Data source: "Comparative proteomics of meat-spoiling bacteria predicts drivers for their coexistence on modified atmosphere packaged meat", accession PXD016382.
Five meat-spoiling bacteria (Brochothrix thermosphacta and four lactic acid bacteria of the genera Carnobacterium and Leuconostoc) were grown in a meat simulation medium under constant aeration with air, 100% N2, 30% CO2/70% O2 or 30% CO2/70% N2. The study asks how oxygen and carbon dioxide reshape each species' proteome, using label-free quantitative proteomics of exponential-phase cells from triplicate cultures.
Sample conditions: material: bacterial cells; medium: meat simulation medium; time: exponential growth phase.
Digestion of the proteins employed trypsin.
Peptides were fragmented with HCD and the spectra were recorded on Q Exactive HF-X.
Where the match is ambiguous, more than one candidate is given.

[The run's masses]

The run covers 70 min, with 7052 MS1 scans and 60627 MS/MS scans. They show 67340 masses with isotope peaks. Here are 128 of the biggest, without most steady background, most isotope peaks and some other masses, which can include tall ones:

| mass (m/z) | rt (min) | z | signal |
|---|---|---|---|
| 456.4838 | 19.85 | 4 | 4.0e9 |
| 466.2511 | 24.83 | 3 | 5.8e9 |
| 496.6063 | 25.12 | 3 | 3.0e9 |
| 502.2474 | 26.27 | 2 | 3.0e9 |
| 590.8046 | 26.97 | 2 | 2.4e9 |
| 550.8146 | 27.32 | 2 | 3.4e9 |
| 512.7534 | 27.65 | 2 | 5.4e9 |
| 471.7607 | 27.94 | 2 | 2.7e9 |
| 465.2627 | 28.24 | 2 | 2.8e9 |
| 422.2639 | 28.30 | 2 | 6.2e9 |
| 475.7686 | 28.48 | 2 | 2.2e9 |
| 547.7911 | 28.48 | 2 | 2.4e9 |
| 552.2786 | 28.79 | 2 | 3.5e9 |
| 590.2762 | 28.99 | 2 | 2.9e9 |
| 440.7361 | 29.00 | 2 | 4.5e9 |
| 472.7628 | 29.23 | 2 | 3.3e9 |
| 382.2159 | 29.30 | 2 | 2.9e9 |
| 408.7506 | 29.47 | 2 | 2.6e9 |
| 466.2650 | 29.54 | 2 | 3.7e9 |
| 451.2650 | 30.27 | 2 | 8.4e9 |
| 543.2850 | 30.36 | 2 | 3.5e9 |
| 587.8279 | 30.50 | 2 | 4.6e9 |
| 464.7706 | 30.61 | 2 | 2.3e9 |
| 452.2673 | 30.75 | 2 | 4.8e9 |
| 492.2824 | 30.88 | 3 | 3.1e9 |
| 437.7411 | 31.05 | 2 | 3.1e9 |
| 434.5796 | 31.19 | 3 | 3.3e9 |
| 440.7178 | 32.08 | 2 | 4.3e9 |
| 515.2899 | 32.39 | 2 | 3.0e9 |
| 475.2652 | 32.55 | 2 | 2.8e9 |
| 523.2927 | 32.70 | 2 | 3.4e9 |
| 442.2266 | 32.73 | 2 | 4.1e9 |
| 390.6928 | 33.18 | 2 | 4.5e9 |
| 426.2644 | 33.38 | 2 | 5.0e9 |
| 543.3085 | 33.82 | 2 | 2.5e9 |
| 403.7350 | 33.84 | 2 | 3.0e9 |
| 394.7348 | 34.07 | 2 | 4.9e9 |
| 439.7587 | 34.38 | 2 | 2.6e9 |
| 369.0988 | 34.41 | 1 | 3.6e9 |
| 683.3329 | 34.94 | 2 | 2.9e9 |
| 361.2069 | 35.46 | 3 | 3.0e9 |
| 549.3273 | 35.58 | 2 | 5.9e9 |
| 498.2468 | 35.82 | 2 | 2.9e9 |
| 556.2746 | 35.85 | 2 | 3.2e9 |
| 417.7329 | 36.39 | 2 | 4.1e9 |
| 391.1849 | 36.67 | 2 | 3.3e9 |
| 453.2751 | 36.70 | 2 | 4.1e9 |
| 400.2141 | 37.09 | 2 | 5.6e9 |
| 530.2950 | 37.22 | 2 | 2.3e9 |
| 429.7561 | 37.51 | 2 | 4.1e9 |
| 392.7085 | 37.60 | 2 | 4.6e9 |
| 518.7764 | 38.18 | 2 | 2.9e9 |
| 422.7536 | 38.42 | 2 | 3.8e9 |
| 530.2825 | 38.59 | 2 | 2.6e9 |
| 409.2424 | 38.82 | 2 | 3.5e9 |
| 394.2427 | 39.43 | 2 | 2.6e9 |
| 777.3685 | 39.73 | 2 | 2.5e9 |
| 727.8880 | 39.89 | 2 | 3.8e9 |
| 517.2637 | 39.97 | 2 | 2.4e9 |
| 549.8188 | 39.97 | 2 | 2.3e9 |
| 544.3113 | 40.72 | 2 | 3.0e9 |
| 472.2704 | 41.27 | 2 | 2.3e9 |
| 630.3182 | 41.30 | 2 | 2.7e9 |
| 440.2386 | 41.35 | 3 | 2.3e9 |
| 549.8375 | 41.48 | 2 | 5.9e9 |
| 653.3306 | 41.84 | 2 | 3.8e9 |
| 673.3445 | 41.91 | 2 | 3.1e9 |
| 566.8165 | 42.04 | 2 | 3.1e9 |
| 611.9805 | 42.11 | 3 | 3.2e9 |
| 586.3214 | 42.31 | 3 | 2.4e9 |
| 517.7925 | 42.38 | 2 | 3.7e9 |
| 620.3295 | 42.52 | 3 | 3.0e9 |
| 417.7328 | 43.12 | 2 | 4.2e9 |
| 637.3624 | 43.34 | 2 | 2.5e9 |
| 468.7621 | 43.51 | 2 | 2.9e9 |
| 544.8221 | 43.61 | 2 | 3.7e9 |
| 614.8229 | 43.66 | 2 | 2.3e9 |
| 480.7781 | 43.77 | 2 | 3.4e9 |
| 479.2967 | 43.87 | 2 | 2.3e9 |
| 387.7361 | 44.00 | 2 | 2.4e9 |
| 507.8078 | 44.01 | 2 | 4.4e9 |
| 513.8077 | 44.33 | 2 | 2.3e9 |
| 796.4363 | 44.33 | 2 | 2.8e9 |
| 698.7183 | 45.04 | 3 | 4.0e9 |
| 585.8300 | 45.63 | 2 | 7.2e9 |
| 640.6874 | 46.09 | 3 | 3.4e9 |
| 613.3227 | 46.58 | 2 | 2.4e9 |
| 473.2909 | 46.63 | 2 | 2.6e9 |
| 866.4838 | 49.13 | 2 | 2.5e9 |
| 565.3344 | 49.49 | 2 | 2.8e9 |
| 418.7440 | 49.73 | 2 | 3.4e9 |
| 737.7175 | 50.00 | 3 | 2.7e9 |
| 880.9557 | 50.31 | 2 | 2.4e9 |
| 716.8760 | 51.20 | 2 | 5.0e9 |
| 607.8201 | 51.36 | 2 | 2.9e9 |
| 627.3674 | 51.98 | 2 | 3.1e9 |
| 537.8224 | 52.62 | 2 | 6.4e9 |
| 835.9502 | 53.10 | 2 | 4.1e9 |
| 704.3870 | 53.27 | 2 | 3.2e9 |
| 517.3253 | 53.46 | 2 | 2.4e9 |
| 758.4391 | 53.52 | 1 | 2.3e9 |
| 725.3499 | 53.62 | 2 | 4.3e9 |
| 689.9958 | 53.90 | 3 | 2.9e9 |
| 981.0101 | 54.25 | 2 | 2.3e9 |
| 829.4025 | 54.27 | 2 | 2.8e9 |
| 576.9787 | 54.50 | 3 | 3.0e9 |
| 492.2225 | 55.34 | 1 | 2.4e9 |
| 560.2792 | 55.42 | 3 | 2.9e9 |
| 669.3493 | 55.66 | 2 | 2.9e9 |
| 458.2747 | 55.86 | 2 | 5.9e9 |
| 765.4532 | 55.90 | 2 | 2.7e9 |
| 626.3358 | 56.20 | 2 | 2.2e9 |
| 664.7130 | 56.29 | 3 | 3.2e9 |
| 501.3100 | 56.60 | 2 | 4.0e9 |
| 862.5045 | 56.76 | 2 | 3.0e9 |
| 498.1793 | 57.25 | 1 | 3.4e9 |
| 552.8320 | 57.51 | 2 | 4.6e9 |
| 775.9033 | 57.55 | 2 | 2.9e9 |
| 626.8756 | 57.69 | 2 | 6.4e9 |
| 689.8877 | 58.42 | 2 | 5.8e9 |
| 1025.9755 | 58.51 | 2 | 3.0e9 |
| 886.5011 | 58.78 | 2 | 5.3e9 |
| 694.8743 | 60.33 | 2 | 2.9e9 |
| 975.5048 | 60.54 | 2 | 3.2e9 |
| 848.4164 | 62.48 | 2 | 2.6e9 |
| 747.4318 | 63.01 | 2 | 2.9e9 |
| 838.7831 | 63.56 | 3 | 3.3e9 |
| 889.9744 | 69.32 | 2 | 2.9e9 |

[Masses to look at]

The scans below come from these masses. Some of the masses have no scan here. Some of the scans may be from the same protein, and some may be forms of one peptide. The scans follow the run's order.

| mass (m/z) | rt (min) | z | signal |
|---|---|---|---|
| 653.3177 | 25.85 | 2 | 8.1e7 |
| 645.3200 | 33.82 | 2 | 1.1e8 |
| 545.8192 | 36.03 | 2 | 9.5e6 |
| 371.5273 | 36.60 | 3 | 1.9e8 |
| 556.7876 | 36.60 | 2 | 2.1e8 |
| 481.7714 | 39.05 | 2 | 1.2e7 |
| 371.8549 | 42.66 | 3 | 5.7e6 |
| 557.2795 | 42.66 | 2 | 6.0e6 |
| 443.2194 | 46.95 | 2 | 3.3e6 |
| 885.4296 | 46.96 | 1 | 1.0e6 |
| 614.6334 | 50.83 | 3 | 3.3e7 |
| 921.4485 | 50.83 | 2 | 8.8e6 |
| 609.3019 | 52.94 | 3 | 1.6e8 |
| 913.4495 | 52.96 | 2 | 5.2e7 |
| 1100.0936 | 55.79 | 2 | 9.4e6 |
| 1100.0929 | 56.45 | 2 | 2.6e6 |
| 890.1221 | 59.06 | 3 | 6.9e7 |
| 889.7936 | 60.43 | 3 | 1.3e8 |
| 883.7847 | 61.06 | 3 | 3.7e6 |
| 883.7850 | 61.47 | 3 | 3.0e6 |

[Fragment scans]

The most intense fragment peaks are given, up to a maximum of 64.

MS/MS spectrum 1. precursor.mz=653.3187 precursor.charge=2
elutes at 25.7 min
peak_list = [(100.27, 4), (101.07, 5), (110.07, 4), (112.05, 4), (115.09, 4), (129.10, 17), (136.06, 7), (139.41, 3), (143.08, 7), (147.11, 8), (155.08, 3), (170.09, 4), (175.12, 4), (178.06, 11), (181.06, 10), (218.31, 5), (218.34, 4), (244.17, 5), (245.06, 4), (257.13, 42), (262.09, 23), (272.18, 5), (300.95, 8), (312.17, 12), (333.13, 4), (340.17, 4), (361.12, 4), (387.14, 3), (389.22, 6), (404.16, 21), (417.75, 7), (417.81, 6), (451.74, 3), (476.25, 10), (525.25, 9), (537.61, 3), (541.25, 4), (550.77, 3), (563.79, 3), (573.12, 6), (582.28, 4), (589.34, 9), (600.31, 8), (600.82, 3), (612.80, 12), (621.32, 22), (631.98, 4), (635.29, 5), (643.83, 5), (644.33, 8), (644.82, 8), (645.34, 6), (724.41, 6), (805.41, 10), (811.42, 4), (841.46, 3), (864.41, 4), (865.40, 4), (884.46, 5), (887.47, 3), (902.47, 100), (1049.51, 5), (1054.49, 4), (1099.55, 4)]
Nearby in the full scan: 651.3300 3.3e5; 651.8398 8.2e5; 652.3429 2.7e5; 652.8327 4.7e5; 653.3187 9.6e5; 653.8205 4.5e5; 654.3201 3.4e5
Explained peaks:
902.47	y9
257.13	b3
262.09	internal NM(ox)
621.32	prec-CH4SO²⁺
404.16	b4
129.10	y1-H2O
476.25	y5
805.41	y8
525.25	y10²⁺
589.34	y6
147.11	y1
143.08	b2
389.22	y4
101.07	Q immonium
1049.51	y10
884.46	y9-H2O
340.17	b4-CH4SO
115.09	a2
333.13	internal ANM(ox)
1099.55	y11-CH4SO
582.28	y11²⁺
387.14	b4-NH3
451.74	y9²⁺
Plausible peptides:
* AANM(ox)PSELSGGQK (confidence 99%)
Source protein: Glutamate transport ATP-binding protein (C122C_1643, A0ABP2BC05)

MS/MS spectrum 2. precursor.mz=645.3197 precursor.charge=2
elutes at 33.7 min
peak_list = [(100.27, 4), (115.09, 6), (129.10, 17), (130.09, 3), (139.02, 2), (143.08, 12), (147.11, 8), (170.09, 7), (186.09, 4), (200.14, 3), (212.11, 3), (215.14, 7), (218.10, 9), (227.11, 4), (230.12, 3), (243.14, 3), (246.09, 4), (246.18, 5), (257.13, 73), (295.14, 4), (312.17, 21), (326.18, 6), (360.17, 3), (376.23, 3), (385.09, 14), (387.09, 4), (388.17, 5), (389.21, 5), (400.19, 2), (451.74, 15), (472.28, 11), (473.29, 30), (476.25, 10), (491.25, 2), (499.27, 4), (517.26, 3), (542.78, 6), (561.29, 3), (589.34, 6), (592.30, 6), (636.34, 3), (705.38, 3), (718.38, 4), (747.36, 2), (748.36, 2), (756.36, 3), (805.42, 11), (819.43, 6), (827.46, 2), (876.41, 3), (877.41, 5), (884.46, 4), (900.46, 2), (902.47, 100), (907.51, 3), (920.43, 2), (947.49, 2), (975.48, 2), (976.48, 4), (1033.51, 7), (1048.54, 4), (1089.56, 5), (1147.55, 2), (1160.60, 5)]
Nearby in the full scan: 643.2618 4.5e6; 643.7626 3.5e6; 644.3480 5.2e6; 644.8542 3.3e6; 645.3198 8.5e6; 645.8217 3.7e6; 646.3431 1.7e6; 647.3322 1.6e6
Relative to scan 1, the neutral mass is about 16.00 Da lighter. The peaks in common include that scan's b3, y1, y4, y5, y6, y8, y9 and y9²⁺. Moved by the same mass, divided by the ion's charge: scan 1's b4 to 388.17, y10 to 1033.51, y10²⁺ to 517.26.
Explained peaks:
902.47	y9
257.13	b3
129.10	y1-H2O
451.74	y9²⁺
143.08	b2
805.42	y8
476.25	y5
218.10	internal NM-CO
147.11	y1
1033.51	y10
589.34	y6
115.09	a2
389.21	y4
388.17	b4
884.46	y9-H2O
186.09	internal AN
246.09	internal NM
718.38	y7
130.09	y1-NH3
360.17	a4
517.26	y10²⁺
1147.55	y11
Plausible peptides:
* AANMPSELSGGQK (confidence 99%)
Source protein: Glutamate transport ATP-binding protein (C122C_1643, A0ABP2BC05)
Probable second peptide in the scan: ELTQNLTDTQK (2+), giving b2 243.14, y3 376.23, y4 491.25, y5 592.30, y6 705.38, y7 819.43, y8 947.49, y9 1048.54

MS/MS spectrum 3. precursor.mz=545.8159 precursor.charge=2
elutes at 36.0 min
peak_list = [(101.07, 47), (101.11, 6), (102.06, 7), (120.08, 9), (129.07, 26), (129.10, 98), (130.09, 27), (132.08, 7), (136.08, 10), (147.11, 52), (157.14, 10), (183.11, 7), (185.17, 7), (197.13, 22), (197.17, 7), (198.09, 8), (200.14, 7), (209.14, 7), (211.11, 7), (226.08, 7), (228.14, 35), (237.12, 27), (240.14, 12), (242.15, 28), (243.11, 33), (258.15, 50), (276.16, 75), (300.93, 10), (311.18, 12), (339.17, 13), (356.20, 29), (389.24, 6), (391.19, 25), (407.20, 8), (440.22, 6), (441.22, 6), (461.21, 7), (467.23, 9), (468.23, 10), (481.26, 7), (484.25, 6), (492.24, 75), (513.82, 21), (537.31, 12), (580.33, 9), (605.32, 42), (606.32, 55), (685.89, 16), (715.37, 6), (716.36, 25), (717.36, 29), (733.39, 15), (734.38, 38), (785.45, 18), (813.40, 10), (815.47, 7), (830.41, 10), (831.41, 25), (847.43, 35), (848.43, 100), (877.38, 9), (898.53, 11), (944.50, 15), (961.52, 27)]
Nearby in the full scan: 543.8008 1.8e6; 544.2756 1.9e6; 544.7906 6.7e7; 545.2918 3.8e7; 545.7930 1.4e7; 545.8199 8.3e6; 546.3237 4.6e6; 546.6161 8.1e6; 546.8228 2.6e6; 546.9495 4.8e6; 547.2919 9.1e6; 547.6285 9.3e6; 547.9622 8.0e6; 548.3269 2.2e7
Explained peaks:
129.10	y1-H2O
276.16	y2
147.11	y1
258.15	y2-H2O
130.09	y1-NH3
513.82	prec-CH4SO²⁺
785.45	y7-CH4SO
944.50	b8
537.31	prec-NH3²⁺
898.53	y8-CH4SO
102.06	E immonium
815.47	b7
389.24	y3
101.11	a1
Plausible peptides:
* KLAM(ox)ELLEK (confidence 80%)
* KEIPYALEK (confidence 5%)
Another sequence also explains some of the peaks.
Source protein: Glutamate transport ATP-binding protein (C122C_1643, A0ABP2BC05), if the peptide is right
Probable second peptide in the scan: GALNQITDEK (2+), giving b2 129.07, b3 242.15, b4 356.20, y3 391.19, b5 484.25, y4 492.24, y5 605.32, y7 847.43

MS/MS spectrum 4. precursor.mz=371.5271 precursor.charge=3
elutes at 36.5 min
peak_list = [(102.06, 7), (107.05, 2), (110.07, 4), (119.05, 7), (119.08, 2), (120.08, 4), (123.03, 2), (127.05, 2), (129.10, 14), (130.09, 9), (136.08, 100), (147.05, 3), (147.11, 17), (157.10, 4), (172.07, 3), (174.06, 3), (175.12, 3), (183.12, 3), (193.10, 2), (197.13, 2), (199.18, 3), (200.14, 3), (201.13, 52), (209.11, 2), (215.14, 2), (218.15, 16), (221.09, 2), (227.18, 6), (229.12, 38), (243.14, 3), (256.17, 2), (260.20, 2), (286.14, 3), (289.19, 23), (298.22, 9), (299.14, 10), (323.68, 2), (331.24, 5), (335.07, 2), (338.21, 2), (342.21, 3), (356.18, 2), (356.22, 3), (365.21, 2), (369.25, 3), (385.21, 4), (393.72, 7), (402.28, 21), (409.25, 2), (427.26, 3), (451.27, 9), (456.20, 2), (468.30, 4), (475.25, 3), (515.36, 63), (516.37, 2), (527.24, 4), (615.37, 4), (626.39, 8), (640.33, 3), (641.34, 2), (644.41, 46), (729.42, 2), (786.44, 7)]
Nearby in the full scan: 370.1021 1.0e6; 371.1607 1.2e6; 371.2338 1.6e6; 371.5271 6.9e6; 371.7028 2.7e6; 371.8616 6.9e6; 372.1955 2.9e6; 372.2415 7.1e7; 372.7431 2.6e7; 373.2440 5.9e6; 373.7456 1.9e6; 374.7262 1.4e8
Explained peaks:
136.08	Y immonium
147.11	y1
129.10	y1-H2O
299.14	a2
130.09	y1-NH3
451.27	y4-NH3
393.72	y7²⁺
786.44	y7
331.24	y3
468.30	y4
120.08	F immonium
615.37	y5
385.21	y7-NH3²⁺
110.07	H immonium
475.25	y8²⁺
260.20	y2
729.42	y6
365.21	y6²⁺
456.20	internal GNFH
356.18	internal FHA
Plausible peptides:
* YYGNFHALK (confidence 99%)
Source protein: Glutamate transport ATP-binding protein (C122C_1643, A0ABP2BC05)

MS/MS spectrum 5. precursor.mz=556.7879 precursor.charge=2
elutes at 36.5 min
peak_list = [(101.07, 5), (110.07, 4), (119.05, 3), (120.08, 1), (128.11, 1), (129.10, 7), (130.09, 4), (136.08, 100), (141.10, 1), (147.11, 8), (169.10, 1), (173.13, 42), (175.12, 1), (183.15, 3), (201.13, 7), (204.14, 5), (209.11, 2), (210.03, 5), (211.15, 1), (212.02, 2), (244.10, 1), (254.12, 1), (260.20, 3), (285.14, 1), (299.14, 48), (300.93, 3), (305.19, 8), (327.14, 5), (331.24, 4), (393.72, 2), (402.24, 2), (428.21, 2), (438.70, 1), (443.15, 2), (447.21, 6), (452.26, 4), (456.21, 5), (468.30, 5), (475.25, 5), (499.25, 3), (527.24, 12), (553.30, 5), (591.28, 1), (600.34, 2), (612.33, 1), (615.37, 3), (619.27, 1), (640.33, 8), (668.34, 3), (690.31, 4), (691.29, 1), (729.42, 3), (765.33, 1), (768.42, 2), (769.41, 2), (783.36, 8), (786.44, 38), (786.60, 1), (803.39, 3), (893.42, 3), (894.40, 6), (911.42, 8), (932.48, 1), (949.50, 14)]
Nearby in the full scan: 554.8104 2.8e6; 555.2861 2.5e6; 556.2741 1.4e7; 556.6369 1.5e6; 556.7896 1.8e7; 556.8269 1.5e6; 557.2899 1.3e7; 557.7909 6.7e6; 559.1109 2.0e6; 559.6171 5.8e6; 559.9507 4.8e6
Same neutral mass as scan 4, at another charge and at about the same time. The peaks in common include scan 4's y2, y3, y4, y5, y6, y7, y7²⁺ and y8²⁺.
Explained peaks:
136.08	Y immonium
299.14	a2
786.44	y7
949.50	y8
147.11	y1
129.10	y1-H2O
475.25	y8²⁺
456.21	internal GNFH
468.30	y4
327.14	b2
130.09	y1-NH3
331.24	y3
110.07	H immonium
729.42	y6
260.20	y2
615.37	y5
209.11	internal HA
769.41	y7-NH3
393.72	y7²⁺
932.48	y8-NH3
285.14	internal FH
120.08	F immonium
Plausible peptides:
* YYGNFHALK (confidence 99%)
Source protein: Glutamate transport ATP-binding protein (C122C_1643, A0ABP2BC05)
Probable second peptide in the scan: SLQDDTFTGK (2+), giving b2 201.13, y2 204.14, y3 305.19, y4 452.26, y5 553.30, y6 668.34, y7 783.36, y8 911.42

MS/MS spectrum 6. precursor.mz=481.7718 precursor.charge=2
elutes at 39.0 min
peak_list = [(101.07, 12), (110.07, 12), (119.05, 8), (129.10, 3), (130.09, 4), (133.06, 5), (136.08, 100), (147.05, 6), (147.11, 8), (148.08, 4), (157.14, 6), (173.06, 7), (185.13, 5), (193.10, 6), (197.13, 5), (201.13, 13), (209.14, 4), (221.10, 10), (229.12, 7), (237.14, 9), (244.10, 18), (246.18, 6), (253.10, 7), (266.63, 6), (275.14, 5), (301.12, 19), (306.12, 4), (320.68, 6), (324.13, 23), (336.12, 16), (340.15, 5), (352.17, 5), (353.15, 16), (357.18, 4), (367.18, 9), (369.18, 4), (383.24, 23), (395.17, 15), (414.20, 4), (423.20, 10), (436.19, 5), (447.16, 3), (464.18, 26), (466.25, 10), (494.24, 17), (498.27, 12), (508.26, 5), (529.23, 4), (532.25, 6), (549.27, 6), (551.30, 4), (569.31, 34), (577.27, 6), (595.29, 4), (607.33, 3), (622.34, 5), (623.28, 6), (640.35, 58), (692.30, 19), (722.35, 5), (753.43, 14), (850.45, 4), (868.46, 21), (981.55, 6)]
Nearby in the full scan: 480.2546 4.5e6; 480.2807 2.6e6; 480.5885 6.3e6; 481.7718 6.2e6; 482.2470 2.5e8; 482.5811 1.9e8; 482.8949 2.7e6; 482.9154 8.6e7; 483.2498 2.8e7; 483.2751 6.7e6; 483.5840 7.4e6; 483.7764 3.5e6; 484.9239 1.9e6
Explained peaks:
147.11	y1
157.14	a2
185.13	b2
130.09	y1-NH3
Plausible peptides:
* LAM(ox)ELLEK (confidence 85%)
* none of these (confidence 15%)
Source protein: Glutamate transport ATP-binding protein (C122C_1643, A0ABP2BC05)

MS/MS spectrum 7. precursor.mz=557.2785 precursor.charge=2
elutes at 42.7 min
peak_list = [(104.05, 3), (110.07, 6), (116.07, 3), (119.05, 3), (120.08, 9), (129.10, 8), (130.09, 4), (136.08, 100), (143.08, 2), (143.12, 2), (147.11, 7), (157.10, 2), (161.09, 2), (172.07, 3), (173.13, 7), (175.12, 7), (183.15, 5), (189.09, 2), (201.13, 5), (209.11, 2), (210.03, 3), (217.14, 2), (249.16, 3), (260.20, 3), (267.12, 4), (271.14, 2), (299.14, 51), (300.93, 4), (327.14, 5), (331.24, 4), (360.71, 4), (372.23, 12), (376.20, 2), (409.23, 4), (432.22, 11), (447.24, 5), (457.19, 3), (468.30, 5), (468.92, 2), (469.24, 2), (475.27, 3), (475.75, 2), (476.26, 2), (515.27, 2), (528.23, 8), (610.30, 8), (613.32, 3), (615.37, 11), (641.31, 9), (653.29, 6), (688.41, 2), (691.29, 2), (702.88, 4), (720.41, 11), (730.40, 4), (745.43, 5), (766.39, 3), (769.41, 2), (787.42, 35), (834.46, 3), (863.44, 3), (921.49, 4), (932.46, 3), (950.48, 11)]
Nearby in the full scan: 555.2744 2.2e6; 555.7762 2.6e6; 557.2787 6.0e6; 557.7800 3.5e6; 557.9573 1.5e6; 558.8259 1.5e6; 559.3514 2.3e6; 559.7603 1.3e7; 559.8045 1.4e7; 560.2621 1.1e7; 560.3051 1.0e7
Against scan 5, the neutral mass is about 0.98 Da heavier. The peaks in common include scan 5's b2, y1, y2, y3, y4 and y5. Shifted by that mass, divided by the ion's charge: that scan's y6 to 730.40, y7 to 787.42, y8 to 950.48, y8²⁺ to 475.75.
Explained peaks:
136.08	Y immonium
299.14	a2
787.42	y7
950.48	y8
615.37	y5
120.08	F immonium
129.10	y1-H2O
147.11	y1
110.07	H immonium
468.30	y4
327.14	b2
730.40	y6
331.24	y3
130.09	y1-NH3
260.20	y2
475.75	y8²⁺
209.11	internal HA
Plausible peptides:
* YYGN(deam)FHALK (confidence 99%)
Source protein: Glutamate transport ATP-binding protein (C122C_1643, A0ABP2BC05)

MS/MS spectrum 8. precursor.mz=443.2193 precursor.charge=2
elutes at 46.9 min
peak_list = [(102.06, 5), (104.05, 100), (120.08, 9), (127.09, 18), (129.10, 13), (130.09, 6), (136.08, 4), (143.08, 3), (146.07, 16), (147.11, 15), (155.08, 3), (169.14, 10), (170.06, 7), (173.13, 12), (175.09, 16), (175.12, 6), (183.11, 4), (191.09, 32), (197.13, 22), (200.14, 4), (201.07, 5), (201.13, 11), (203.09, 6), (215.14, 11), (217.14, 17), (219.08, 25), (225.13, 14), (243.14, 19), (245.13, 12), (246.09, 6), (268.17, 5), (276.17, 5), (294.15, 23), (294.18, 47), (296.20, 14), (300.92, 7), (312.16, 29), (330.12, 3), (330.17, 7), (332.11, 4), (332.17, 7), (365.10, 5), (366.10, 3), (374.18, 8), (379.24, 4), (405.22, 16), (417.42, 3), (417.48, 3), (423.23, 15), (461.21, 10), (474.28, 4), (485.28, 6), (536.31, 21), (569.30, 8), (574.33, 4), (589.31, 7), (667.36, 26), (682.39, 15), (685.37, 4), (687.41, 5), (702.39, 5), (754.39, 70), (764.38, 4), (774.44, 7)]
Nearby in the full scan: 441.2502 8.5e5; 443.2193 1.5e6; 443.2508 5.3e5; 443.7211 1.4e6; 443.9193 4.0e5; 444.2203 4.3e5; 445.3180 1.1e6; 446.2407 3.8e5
Explained peaks:
104.05	M immonium
754.39	y6
294.18	y2
191.09	a2
667.36	y5
219.08	b2
536.31	y4
243.14	internal IE
217.14	internal MI-CO
405.22	y3-H2O
147.11	y1
423.23	y3
225.13	internal IE-H2O
129.10	y1-H2O
245.13	internal MI
215.14	internal IE-CO
461.21	internal SMIE
120.08	F immonium
374.18	internal MIE
332.17	internal SMI
130.09	y1-NH3
201.07	b2-H2O
102.06	E immonium
276.17	y2-H2O
332.11	b3-H2O
Plausible peptides:
* MSMIEFK (confidence 99%)
Source protein: Glutamate transport ATP-binding protein (C122C_1643, A0ABP2BC05)

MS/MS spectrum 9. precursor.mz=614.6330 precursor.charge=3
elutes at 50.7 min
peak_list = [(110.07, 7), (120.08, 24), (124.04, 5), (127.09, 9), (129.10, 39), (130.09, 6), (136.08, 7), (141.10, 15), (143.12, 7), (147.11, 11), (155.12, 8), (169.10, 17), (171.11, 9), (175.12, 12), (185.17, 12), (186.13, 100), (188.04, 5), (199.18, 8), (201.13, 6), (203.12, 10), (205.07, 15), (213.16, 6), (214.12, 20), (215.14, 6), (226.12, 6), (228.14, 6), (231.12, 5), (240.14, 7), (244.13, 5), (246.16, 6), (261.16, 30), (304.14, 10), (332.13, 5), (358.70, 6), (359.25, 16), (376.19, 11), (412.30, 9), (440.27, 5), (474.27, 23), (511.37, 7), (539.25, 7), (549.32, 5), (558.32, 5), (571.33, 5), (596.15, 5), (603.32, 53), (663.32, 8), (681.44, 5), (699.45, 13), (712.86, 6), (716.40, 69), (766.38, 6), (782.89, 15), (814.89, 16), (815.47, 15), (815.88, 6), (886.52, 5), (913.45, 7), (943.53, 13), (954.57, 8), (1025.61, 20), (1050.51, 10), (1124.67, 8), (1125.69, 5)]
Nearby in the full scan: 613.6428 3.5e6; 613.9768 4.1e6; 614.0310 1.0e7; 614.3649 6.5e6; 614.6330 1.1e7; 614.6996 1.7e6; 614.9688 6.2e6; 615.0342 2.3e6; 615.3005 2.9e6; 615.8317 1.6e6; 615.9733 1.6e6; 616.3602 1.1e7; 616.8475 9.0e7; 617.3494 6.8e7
Explained peaks:
186.13	a2
129.10	y1-H2O
261.16	y2
120.08	F immonium
214.12	b2
814.89	y13²⁺
782.89	y13-CH4SO²⁺
147.11	y1
376.19	y3
304.14	internal VGM(ox)
1050.51	y8
663.32	y10²⁺
913.45	y7
136.08	Y immonium
110.07	H immonium
539.25	y4
766.38	y6
712.86	y11²⁺
130.09	y1-NH3
244.13	y2-NH3
Plausible peptides:
* NVGM(ox)VFQHFNLYDNK (confidence 99%)
Source protein: Glutamate transport ATP-binding protein (C122C_1643, A0ABP2BC05)
Probable second peptide in the scan: KIAVVTSPTGAVIEDIAR (3+), giving y1 175.12, y2 246.16, y3 359.25, b4 412.30, y4 474.27, b5 511.37, y5 603.32, y6 716.40, y7 815.47, y9 943.53, b10 954.57, b11 1025.61

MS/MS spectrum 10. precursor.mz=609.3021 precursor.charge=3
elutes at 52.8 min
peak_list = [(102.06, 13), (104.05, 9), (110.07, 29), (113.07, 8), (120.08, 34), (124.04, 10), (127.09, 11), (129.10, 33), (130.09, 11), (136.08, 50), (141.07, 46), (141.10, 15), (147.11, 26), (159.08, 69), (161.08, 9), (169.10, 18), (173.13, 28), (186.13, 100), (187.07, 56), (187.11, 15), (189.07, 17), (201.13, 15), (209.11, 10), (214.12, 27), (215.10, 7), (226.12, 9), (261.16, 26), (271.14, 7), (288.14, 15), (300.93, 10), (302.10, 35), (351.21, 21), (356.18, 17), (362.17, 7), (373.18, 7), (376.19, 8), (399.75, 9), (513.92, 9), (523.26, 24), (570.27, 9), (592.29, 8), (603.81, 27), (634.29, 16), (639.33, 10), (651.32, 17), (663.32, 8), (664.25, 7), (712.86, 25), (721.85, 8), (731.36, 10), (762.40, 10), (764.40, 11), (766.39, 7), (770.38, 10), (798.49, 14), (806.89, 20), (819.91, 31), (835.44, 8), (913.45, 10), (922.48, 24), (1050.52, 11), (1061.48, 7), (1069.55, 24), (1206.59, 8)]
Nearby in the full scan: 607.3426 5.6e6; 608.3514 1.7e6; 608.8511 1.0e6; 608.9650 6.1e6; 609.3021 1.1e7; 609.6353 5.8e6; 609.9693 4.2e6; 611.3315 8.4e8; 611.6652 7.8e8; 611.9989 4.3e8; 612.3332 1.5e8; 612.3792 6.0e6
Against scan 9, the neutral mass is about 15.99 Da lighter. The peaks in common include that scan's y1, y2, y3, y6, y7, y8, y10²⁺ and y11²⁺. Moved by the same mass, divided by the ion's charge: scan 9's y13²⁺ to 806.89.
Explained peaks:
186.13	a2
136.08	Y immonium
120.08	F immonium
129.10	y1-H2O
110.07	H immonium
214.12	b2
147.11	y1
261.16	y2
712.86	y11²⁺
806.89	y13²⁺
288.14	internal VGM
1050.52	y8
130.09	y1-NH3
913.45	y7
104.05	M immonium
376.19	y3
663.32	y10²⁺
766.39	y6
271.14	b3
Plausible peptides:
* NVGMVFQHFNLYDNK (confidence 99%)
Source protein: Glutamate transport ATP-binding protein (C122C_1643, A0ABP2BC05)

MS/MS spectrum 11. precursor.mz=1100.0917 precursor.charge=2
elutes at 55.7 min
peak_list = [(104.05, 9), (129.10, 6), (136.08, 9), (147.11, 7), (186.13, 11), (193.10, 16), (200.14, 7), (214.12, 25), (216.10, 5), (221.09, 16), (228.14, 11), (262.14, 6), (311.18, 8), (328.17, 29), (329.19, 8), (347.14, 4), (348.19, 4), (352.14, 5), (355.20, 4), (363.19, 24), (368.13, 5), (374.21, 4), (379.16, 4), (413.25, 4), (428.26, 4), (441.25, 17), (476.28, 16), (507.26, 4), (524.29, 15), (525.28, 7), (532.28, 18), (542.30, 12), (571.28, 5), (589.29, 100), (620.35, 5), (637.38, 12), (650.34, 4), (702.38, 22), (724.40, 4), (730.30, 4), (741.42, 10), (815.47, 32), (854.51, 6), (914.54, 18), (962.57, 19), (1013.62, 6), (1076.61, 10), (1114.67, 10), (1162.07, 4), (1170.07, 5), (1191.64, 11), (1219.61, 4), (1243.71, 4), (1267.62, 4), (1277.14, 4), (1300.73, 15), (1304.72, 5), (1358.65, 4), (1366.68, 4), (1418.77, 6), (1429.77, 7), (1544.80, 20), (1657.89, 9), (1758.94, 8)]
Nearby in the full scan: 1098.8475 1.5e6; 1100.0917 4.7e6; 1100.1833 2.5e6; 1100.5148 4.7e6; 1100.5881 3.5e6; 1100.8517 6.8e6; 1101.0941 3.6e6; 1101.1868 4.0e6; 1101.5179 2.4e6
Explained peaks:
815.47	y9
328.17	b3
214.12	b2
702.38	y8
1544.80	y16
532.28	y6
914.54	y10
441.25	b4
524.29	b5-H2O
1300.73	y14
637.38	b6-H2O
542.30	b5
186.13	a2
228.14	internal NL
1114.67	y12
1657.89	y17
311.18	internal NLT-H2O
329.19	internal NLT
1758.94	y18
1429.77	y15
200.14	internal NL-CO
147.11	y1
1013.62	y11
129.10	y1-H2O
428.26	internal VNLT
348.19	y4
413.25	a4
1243.71	y13
1267.62	b12-H2O
355.20	internal IGPS
Plausible peptides:
* NVNLTIDEGETVVLIGPSGSGK (confidence 99%)
Source protein: Glutamate transport ATP-binding protein (C122C_1643, A0ABP2BC05)

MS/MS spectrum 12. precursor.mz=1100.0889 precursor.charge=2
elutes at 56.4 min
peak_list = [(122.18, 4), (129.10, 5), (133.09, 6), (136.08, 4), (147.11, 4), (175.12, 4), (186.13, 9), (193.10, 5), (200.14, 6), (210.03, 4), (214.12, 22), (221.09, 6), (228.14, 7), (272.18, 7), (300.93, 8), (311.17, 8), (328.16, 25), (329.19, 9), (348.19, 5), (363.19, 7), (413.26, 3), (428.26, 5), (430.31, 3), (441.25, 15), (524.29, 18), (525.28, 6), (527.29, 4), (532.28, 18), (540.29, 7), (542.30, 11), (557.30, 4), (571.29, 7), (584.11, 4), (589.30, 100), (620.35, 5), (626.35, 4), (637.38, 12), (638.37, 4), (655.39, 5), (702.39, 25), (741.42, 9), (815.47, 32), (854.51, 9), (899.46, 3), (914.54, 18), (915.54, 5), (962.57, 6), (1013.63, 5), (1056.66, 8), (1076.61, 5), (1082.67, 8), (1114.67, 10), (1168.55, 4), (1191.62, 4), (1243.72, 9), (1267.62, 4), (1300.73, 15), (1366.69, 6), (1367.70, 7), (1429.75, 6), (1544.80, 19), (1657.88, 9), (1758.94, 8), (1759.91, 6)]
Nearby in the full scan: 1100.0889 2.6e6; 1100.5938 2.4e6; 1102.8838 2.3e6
The same precursor as scan 11. The peaks in common include that scan's y10, y12, y13, y14, y15, y16, y17 and y18.
Explained peaks:
589.30	y7
815.47	y9
328.16	b3
702.39	y8
214.12	b2
1544.80	y16
914.54	y10
524.29	b5-H2O
532.28	y6
441.25	b4
1300.73	y14
637.38	b6-H2O
542.30	b5
1114.67	y12
186.13	a2
1243.72	y13
329.19	internal NLT
1657.88	y17
311.17	internal NLT-H2O
1758.94	y18
228.14	internal NL
571.29	y7-H2O
1367.70	b13-NH3
1366.69	b13-H2O
1429.75	y15
200.14	internal NL-CO
525.28	b5-NH3
655.39	b6
348.19	y4
428.26	internal VNLT
129.10	y1-H2O
147.11	y1
1168.55	b11-H2O
1267.62	b12-H2O
899.46	b8
413.26	a4
Plausible peptides:
* NVNLTIDEGETVVLIGPSGSGK (confidence 99%)
Source protein: Glutamate transport ATP-binding protein (C122C_1643, A0ABP2BC05)

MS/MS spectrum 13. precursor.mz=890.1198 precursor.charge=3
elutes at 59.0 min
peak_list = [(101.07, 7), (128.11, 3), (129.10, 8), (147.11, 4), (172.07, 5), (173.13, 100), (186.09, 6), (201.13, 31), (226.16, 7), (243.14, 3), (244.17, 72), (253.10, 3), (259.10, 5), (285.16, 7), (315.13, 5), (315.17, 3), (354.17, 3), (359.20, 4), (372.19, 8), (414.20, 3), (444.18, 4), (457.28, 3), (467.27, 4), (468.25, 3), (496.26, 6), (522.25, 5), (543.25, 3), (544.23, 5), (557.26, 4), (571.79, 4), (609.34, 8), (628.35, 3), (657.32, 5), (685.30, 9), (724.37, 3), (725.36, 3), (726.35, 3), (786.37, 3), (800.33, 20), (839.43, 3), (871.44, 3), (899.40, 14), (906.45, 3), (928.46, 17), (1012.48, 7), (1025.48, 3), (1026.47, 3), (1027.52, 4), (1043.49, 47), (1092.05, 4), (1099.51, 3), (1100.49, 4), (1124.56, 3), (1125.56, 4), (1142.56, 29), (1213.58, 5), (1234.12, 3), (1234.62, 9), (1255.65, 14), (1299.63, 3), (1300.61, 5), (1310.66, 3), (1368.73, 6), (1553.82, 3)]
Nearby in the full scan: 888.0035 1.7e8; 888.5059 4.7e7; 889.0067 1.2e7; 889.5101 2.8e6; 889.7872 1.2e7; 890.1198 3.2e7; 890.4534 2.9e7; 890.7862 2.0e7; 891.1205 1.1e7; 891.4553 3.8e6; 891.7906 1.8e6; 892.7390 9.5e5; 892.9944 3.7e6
Explained peaks:
173.13	a2
244.17	y2
1043.49	y9
201.13	b2
1142.56	y10
928.46	y8
1255.65	y11
1234.62	y22²⁺ isotope
372.19	b4
609.34	y5
129.10	y1-H2O
285.16	internal NGL
226.16	y2-H2O
101.07	Q immonium
496.26	y4
1368.73	y12
186.09	internal GQ
172.07	internal NG
522.25	y9²⁺
259.10	internal EE
315.13	internal EGQ
147.11	y1
1125.56	y10-H2O isotope
1092.05	y19²⁺
571.79	y10²⁺
1027.52	y18²⁺
359.20	y3
444.18	internal EEGQ
467.27	b5-H2O
468.25	b5-NH3
315.17	b3
243.14	internal LE
839.43	b8-NH3
724.37	y6
1234.12	y22²⁺
871.44	y7
1299.63	b12
1553.82	y14
906.45	y16²⁺
354.17	y6-NH3²⁺
725.36	b7-H2O
1026.47	y9-NH3
726.35	b7-NH3
253.10	internal HD
414.20	internal NGLE
1025.48	y9-H2O
1124.56	y10-H2O
Plausible peptides:
* TVNGLEEIEEGQLLVN(deam)GFDLHDPK picked at isotope +1 (confidence 90%)
Source protein: Glutamate transport ATP-binding protein (C122C_1643, A0ABP2BC05)

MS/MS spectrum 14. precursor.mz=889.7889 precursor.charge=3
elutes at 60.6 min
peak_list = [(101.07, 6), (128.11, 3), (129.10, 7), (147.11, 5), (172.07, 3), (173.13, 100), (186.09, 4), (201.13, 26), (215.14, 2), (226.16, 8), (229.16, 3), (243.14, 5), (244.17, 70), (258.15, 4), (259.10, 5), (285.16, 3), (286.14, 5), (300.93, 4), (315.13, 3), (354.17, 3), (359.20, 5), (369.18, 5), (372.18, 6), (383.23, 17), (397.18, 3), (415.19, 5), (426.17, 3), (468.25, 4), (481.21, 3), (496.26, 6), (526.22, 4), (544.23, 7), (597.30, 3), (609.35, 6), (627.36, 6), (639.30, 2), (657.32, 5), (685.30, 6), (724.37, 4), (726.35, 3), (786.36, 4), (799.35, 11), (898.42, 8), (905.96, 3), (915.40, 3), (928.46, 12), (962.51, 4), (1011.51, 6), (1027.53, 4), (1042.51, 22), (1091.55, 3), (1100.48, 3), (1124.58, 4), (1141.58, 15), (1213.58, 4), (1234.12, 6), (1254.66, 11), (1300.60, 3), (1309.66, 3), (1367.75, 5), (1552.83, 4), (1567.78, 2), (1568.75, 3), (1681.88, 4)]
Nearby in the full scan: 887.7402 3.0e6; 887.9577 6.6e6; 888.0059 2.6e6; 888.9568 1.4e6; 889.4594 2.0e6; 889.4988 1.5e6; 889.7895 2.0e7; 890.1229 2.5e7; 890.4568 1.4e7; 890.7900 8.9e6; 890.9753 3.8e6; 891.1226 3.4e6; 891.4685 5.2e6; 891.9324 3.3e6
Explained peaks:
173.13	a2
244.17	y2
201.13	b2
1042.51	y9
1141.58	y10
928.46	y8
1254.66	y11
226.16	y2-H2O
129.10	y1-H2O
101.07	Q immonium
1234.12	y22²⁺
609.35	y5
496.26	y4
372.18	internal LEE
359.20	y3
415.19	internal N(deam)GLE
259.10	internal EE
147.11	y1
286.14	internal N(deam)GL
1367.75	y12
243.14	internal LE
186.09	internal GQ
962.51	y17²⁺
468.25	b5-H2O
724.37	y6
1681.88	y15
1552.83	y14
315.13	internal EGQ
905.96	y16²⁺
172.07	internal NG
1091.55	y19²⁺
1300.60	b12
597.30	b6-H2O
481.21	internal DLHD
354.17	y6-NH3²⁺
215.14	internal LE-CO
Plausible peptides:
* TVN(deam)GLEEIEEGQLLVNGFDLHDPK (confidence 95%)
Source protein: Glutamate transport ATP-binding protein (C122C_1643, A0ABP2BC05)

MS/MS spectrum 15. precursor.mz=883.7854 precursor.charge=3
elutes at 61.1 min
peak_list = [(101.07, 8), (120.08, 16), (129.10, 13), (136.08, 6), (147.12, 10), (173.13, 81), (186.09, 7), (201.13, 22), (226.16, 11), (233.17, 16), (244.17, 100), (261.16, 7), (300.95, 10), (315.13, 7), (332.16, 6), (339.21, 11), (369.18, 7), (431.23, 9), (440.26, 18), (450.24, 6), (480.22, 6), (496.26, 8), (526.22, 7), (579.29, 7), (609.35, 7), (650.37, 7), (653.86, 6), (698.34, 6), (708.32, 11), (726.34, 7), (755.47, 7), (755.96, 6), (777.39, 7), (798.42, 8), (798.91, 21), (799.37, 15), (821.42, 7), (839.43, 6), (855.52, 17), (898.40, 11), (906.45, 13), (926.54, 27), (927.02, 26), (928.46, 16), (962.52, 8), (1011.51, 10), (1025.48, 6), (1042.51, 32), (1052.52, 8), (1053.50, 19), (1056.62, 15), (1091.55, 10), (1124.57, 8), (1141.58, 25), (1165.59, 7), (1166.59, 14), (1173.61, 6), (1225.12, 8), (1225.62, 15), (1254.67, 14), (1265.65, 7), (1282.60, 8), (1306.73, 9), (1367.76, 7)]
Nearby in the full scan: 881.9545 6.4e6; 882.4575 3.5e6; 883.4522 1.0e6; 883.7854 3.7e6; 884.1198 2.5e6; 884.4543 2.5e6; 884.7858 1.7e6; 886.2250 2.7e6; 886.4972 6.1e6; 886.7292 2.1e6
Relative to scan 14, this peptide measures about 18.01 Da lighter. Shared peaks include that scan's y5, y8, y9, y10, y11, y12, y17²⁺ and y19²⁺. Moved by the same mass, divided by the ion's charge: that scan's b12 to 1282.60, y22²⁺ to 1225.12.
Explained peaks:
244.17	y2
173.13	a2
1042.51	y9
1141.58	y10
201.13	b2
120.08	F immonium
928.46	y8
1225.62	y22²⁺ isotope
1254.67	y11
129.10	y1-H2O
708.32	b7-H2O
226.16	y2-H2O
147.12	y1
1091.55	y19²⁺
1225.12	y22²⁺
1282.60	b12
496.26	y4
101.07	Q immonium
962.52	y17²⁺
821.42	b8-H2O
1265.65	y23-H2O²⁺
186.09	internal GQ
726.34	b7
315.13	internal EGQ
1367.76	y12
579.29	b6-H2O
609.35	y5
839.43	b8
1025.48	y9-NH3
450.24	b5-H2O
698.34	a7
Plausible peptides:
* TVN(-nh3)GLEEIEEGQLLVNGFDLHDPK (confidence 70%)
* none of these (confidence 30%)
Source protein: Glutamate transport ATP-binding protein (C122C_1643, A0ABP2BC05), if the peptide is right

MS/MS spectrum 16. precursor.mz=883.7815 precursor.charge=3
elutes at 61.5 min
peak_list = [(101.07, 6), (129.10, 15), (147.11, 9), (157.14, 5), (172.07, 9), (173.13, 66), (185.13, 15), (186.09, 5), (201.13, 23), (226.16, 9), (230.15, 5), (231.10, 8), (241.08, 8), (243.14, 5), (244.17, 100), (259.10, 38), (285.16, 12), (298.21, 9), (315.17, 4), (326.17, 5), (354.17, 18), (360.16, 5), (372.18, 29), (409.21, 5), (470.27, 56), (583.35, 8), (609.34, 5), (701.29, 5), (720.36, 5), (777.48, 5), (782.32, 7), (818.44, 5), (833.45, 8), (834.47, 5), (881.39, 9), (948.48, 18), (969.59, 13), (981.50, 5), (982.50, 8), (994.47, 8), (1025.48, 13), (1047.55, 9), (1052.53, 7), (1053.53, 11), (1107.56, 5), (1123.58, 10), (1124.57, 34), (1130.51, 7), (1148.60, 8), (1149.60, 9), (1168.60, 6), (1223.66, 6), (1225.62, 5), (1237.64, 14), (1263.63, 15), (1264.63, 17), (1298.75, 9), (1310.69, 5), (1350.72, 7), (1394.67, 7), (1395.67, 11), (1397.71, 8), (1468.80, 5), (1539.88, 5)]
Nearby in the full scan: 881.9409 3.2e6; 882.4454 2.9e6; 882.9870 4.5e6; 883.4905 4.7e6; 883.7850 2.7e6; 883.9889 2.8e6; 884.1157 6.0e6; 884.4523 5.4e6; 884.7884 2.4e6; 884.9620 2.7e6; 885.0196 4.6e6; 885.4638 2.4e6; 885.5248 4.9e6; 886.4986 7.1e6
Explained peaks:
244.17	y2
173.13	a2
372.18	internal LEE
201.13	b2
354.17	internal LEE-H2O
129.10	y1-H2O
1237.64	y11
1025.48	y9
285.16	internal NGL
1395.67	b13-NH3
147.11	y1
226.16	y2-H2O
1350.72	y12
101.07	Q immonium
609.34	y5
315.17	b3
Plausible peptides:
* TVNGLEEIEEGQLLVN(-nh3)GFDLHDPK (confidence 35%)
* none of these (confidence 65%)
Source protein: Glutamate transport ATP-binding protein (C122C_1643, A0ABP2BC05), if the peptide is right

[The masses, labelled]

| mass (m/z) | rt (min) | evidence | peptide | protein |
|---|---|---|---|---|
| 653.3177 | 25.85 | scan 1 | AANM(ox)PSELSGGQK | Glutamate transport ATP-binding protein (A0ABP2BC05) |
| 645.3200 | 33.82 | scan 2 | AANMPSELSGGQK | Glutamate transport ATP-binding protein (A0ABP2BC05) |
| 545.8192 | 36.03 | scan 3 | KLAM(ox)ELLEK (uncertain) | Glutamate transport ATP-binding protein (A0ABP2BC05), if the peptide is right |
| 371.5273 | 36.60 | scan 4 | YYGNFHALK | Glutamate transport ATP-binding protein (A0ABP2BC05) |
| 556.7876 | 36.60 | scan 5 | YYGNFHALK | Glutamate transport ATP-binding protein (A0ABP2BC05) |
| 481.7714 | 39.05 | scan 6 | LAM(ox)ELLEK | Glutamate transport ATP-binding protein (A0ABP2BC05) |
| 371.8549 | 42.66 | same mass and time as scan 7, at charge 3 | YYGN(deam)FHALK | Glutamate transport ATP-binding protein (A0ABP2BC05) |
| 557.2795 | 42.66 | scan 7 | YYGN(deam)FHALK | Glutamate transport ATP-binding protein (A0ABP2BC05) |
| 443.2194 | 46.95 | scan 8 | MSMIEFK | Glutamate transport ATP-binding protein (A0ABP2BC05) |
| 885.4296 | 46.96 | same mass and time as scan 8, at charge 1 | MSMIEFK | Glutamate transport ATP-binding protein (A0ABP2BC05) |
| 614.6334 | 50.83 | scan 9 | NVGM(ox)VFQHFNLYDNK | Glutamate transport ATP-binding protein (A0ABP2BC05) |
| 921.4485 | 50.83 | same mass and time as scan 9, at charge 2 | NVGM(ox)VFQHFNLYDNK | Glutamate transport ATP-binding protein (A0ABP2BC05) |
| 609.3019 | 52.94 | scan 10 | NVGMVFQHFNLYDNK | Glutamate transport ATP-binding protein (A0ABP2BC05) |
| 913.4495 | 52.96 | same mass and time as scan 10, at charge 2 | NVGMVFQHFNLYDNK | Glutamate transport ATP-binding protein (A0ABP2BC05) |
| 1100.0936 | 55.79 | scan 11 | NVNLTIDEGETVVLIGPSGSGK | Glutamate transport ATP-binding protein (A0ABP2BC05) |
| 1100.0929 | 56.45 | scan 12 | NVNLTIDEGETVVLIGPSGSGK | Glutamate transport ATP-binding protein (A0ABP2BC05) |
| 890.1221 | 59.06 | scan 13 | TVNGLEEIEEGQLLVN(deam)GFDLHDPK picked at isotope +1 | Glutamate transport ATP-binding protein (A0ABP2BC05) |
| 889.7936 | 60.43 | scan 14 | TVN(deam)GLEEIEEGQLLVNGFDLHDPK | Glutamate transport ATP-binding protein (A0ABP2BC05) |
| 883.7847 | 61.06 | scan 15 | TVN(-nh3)GLEEIEEGQLLVNGFDLHDPK (uncertain) | Glutamate transport ATP-binding protein (A0ABP2BC05), if the peptide is right |
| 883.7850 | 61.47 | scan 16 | TVNGLEEIEEGQLLVN(-nh3)GFDLHDPK (only a guess) | Glutamate transport ATP-binding protein (A0ABP2BC05), if the peptide is right |

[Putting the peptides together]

- Scans 1, 2, 4, 5, 6, 7, 8, 9, 10, 11, 12, 13 and 14: 7 peptides of Glutamate transport ATP-binding protein (C122C_1643, A0ABP2BC05). These scans cover residues 1-7, 12-42, 48-71, 80-94, 118-125 and 132-144 of its 245 residues. Scans 3, 15 and 16 may belong here too.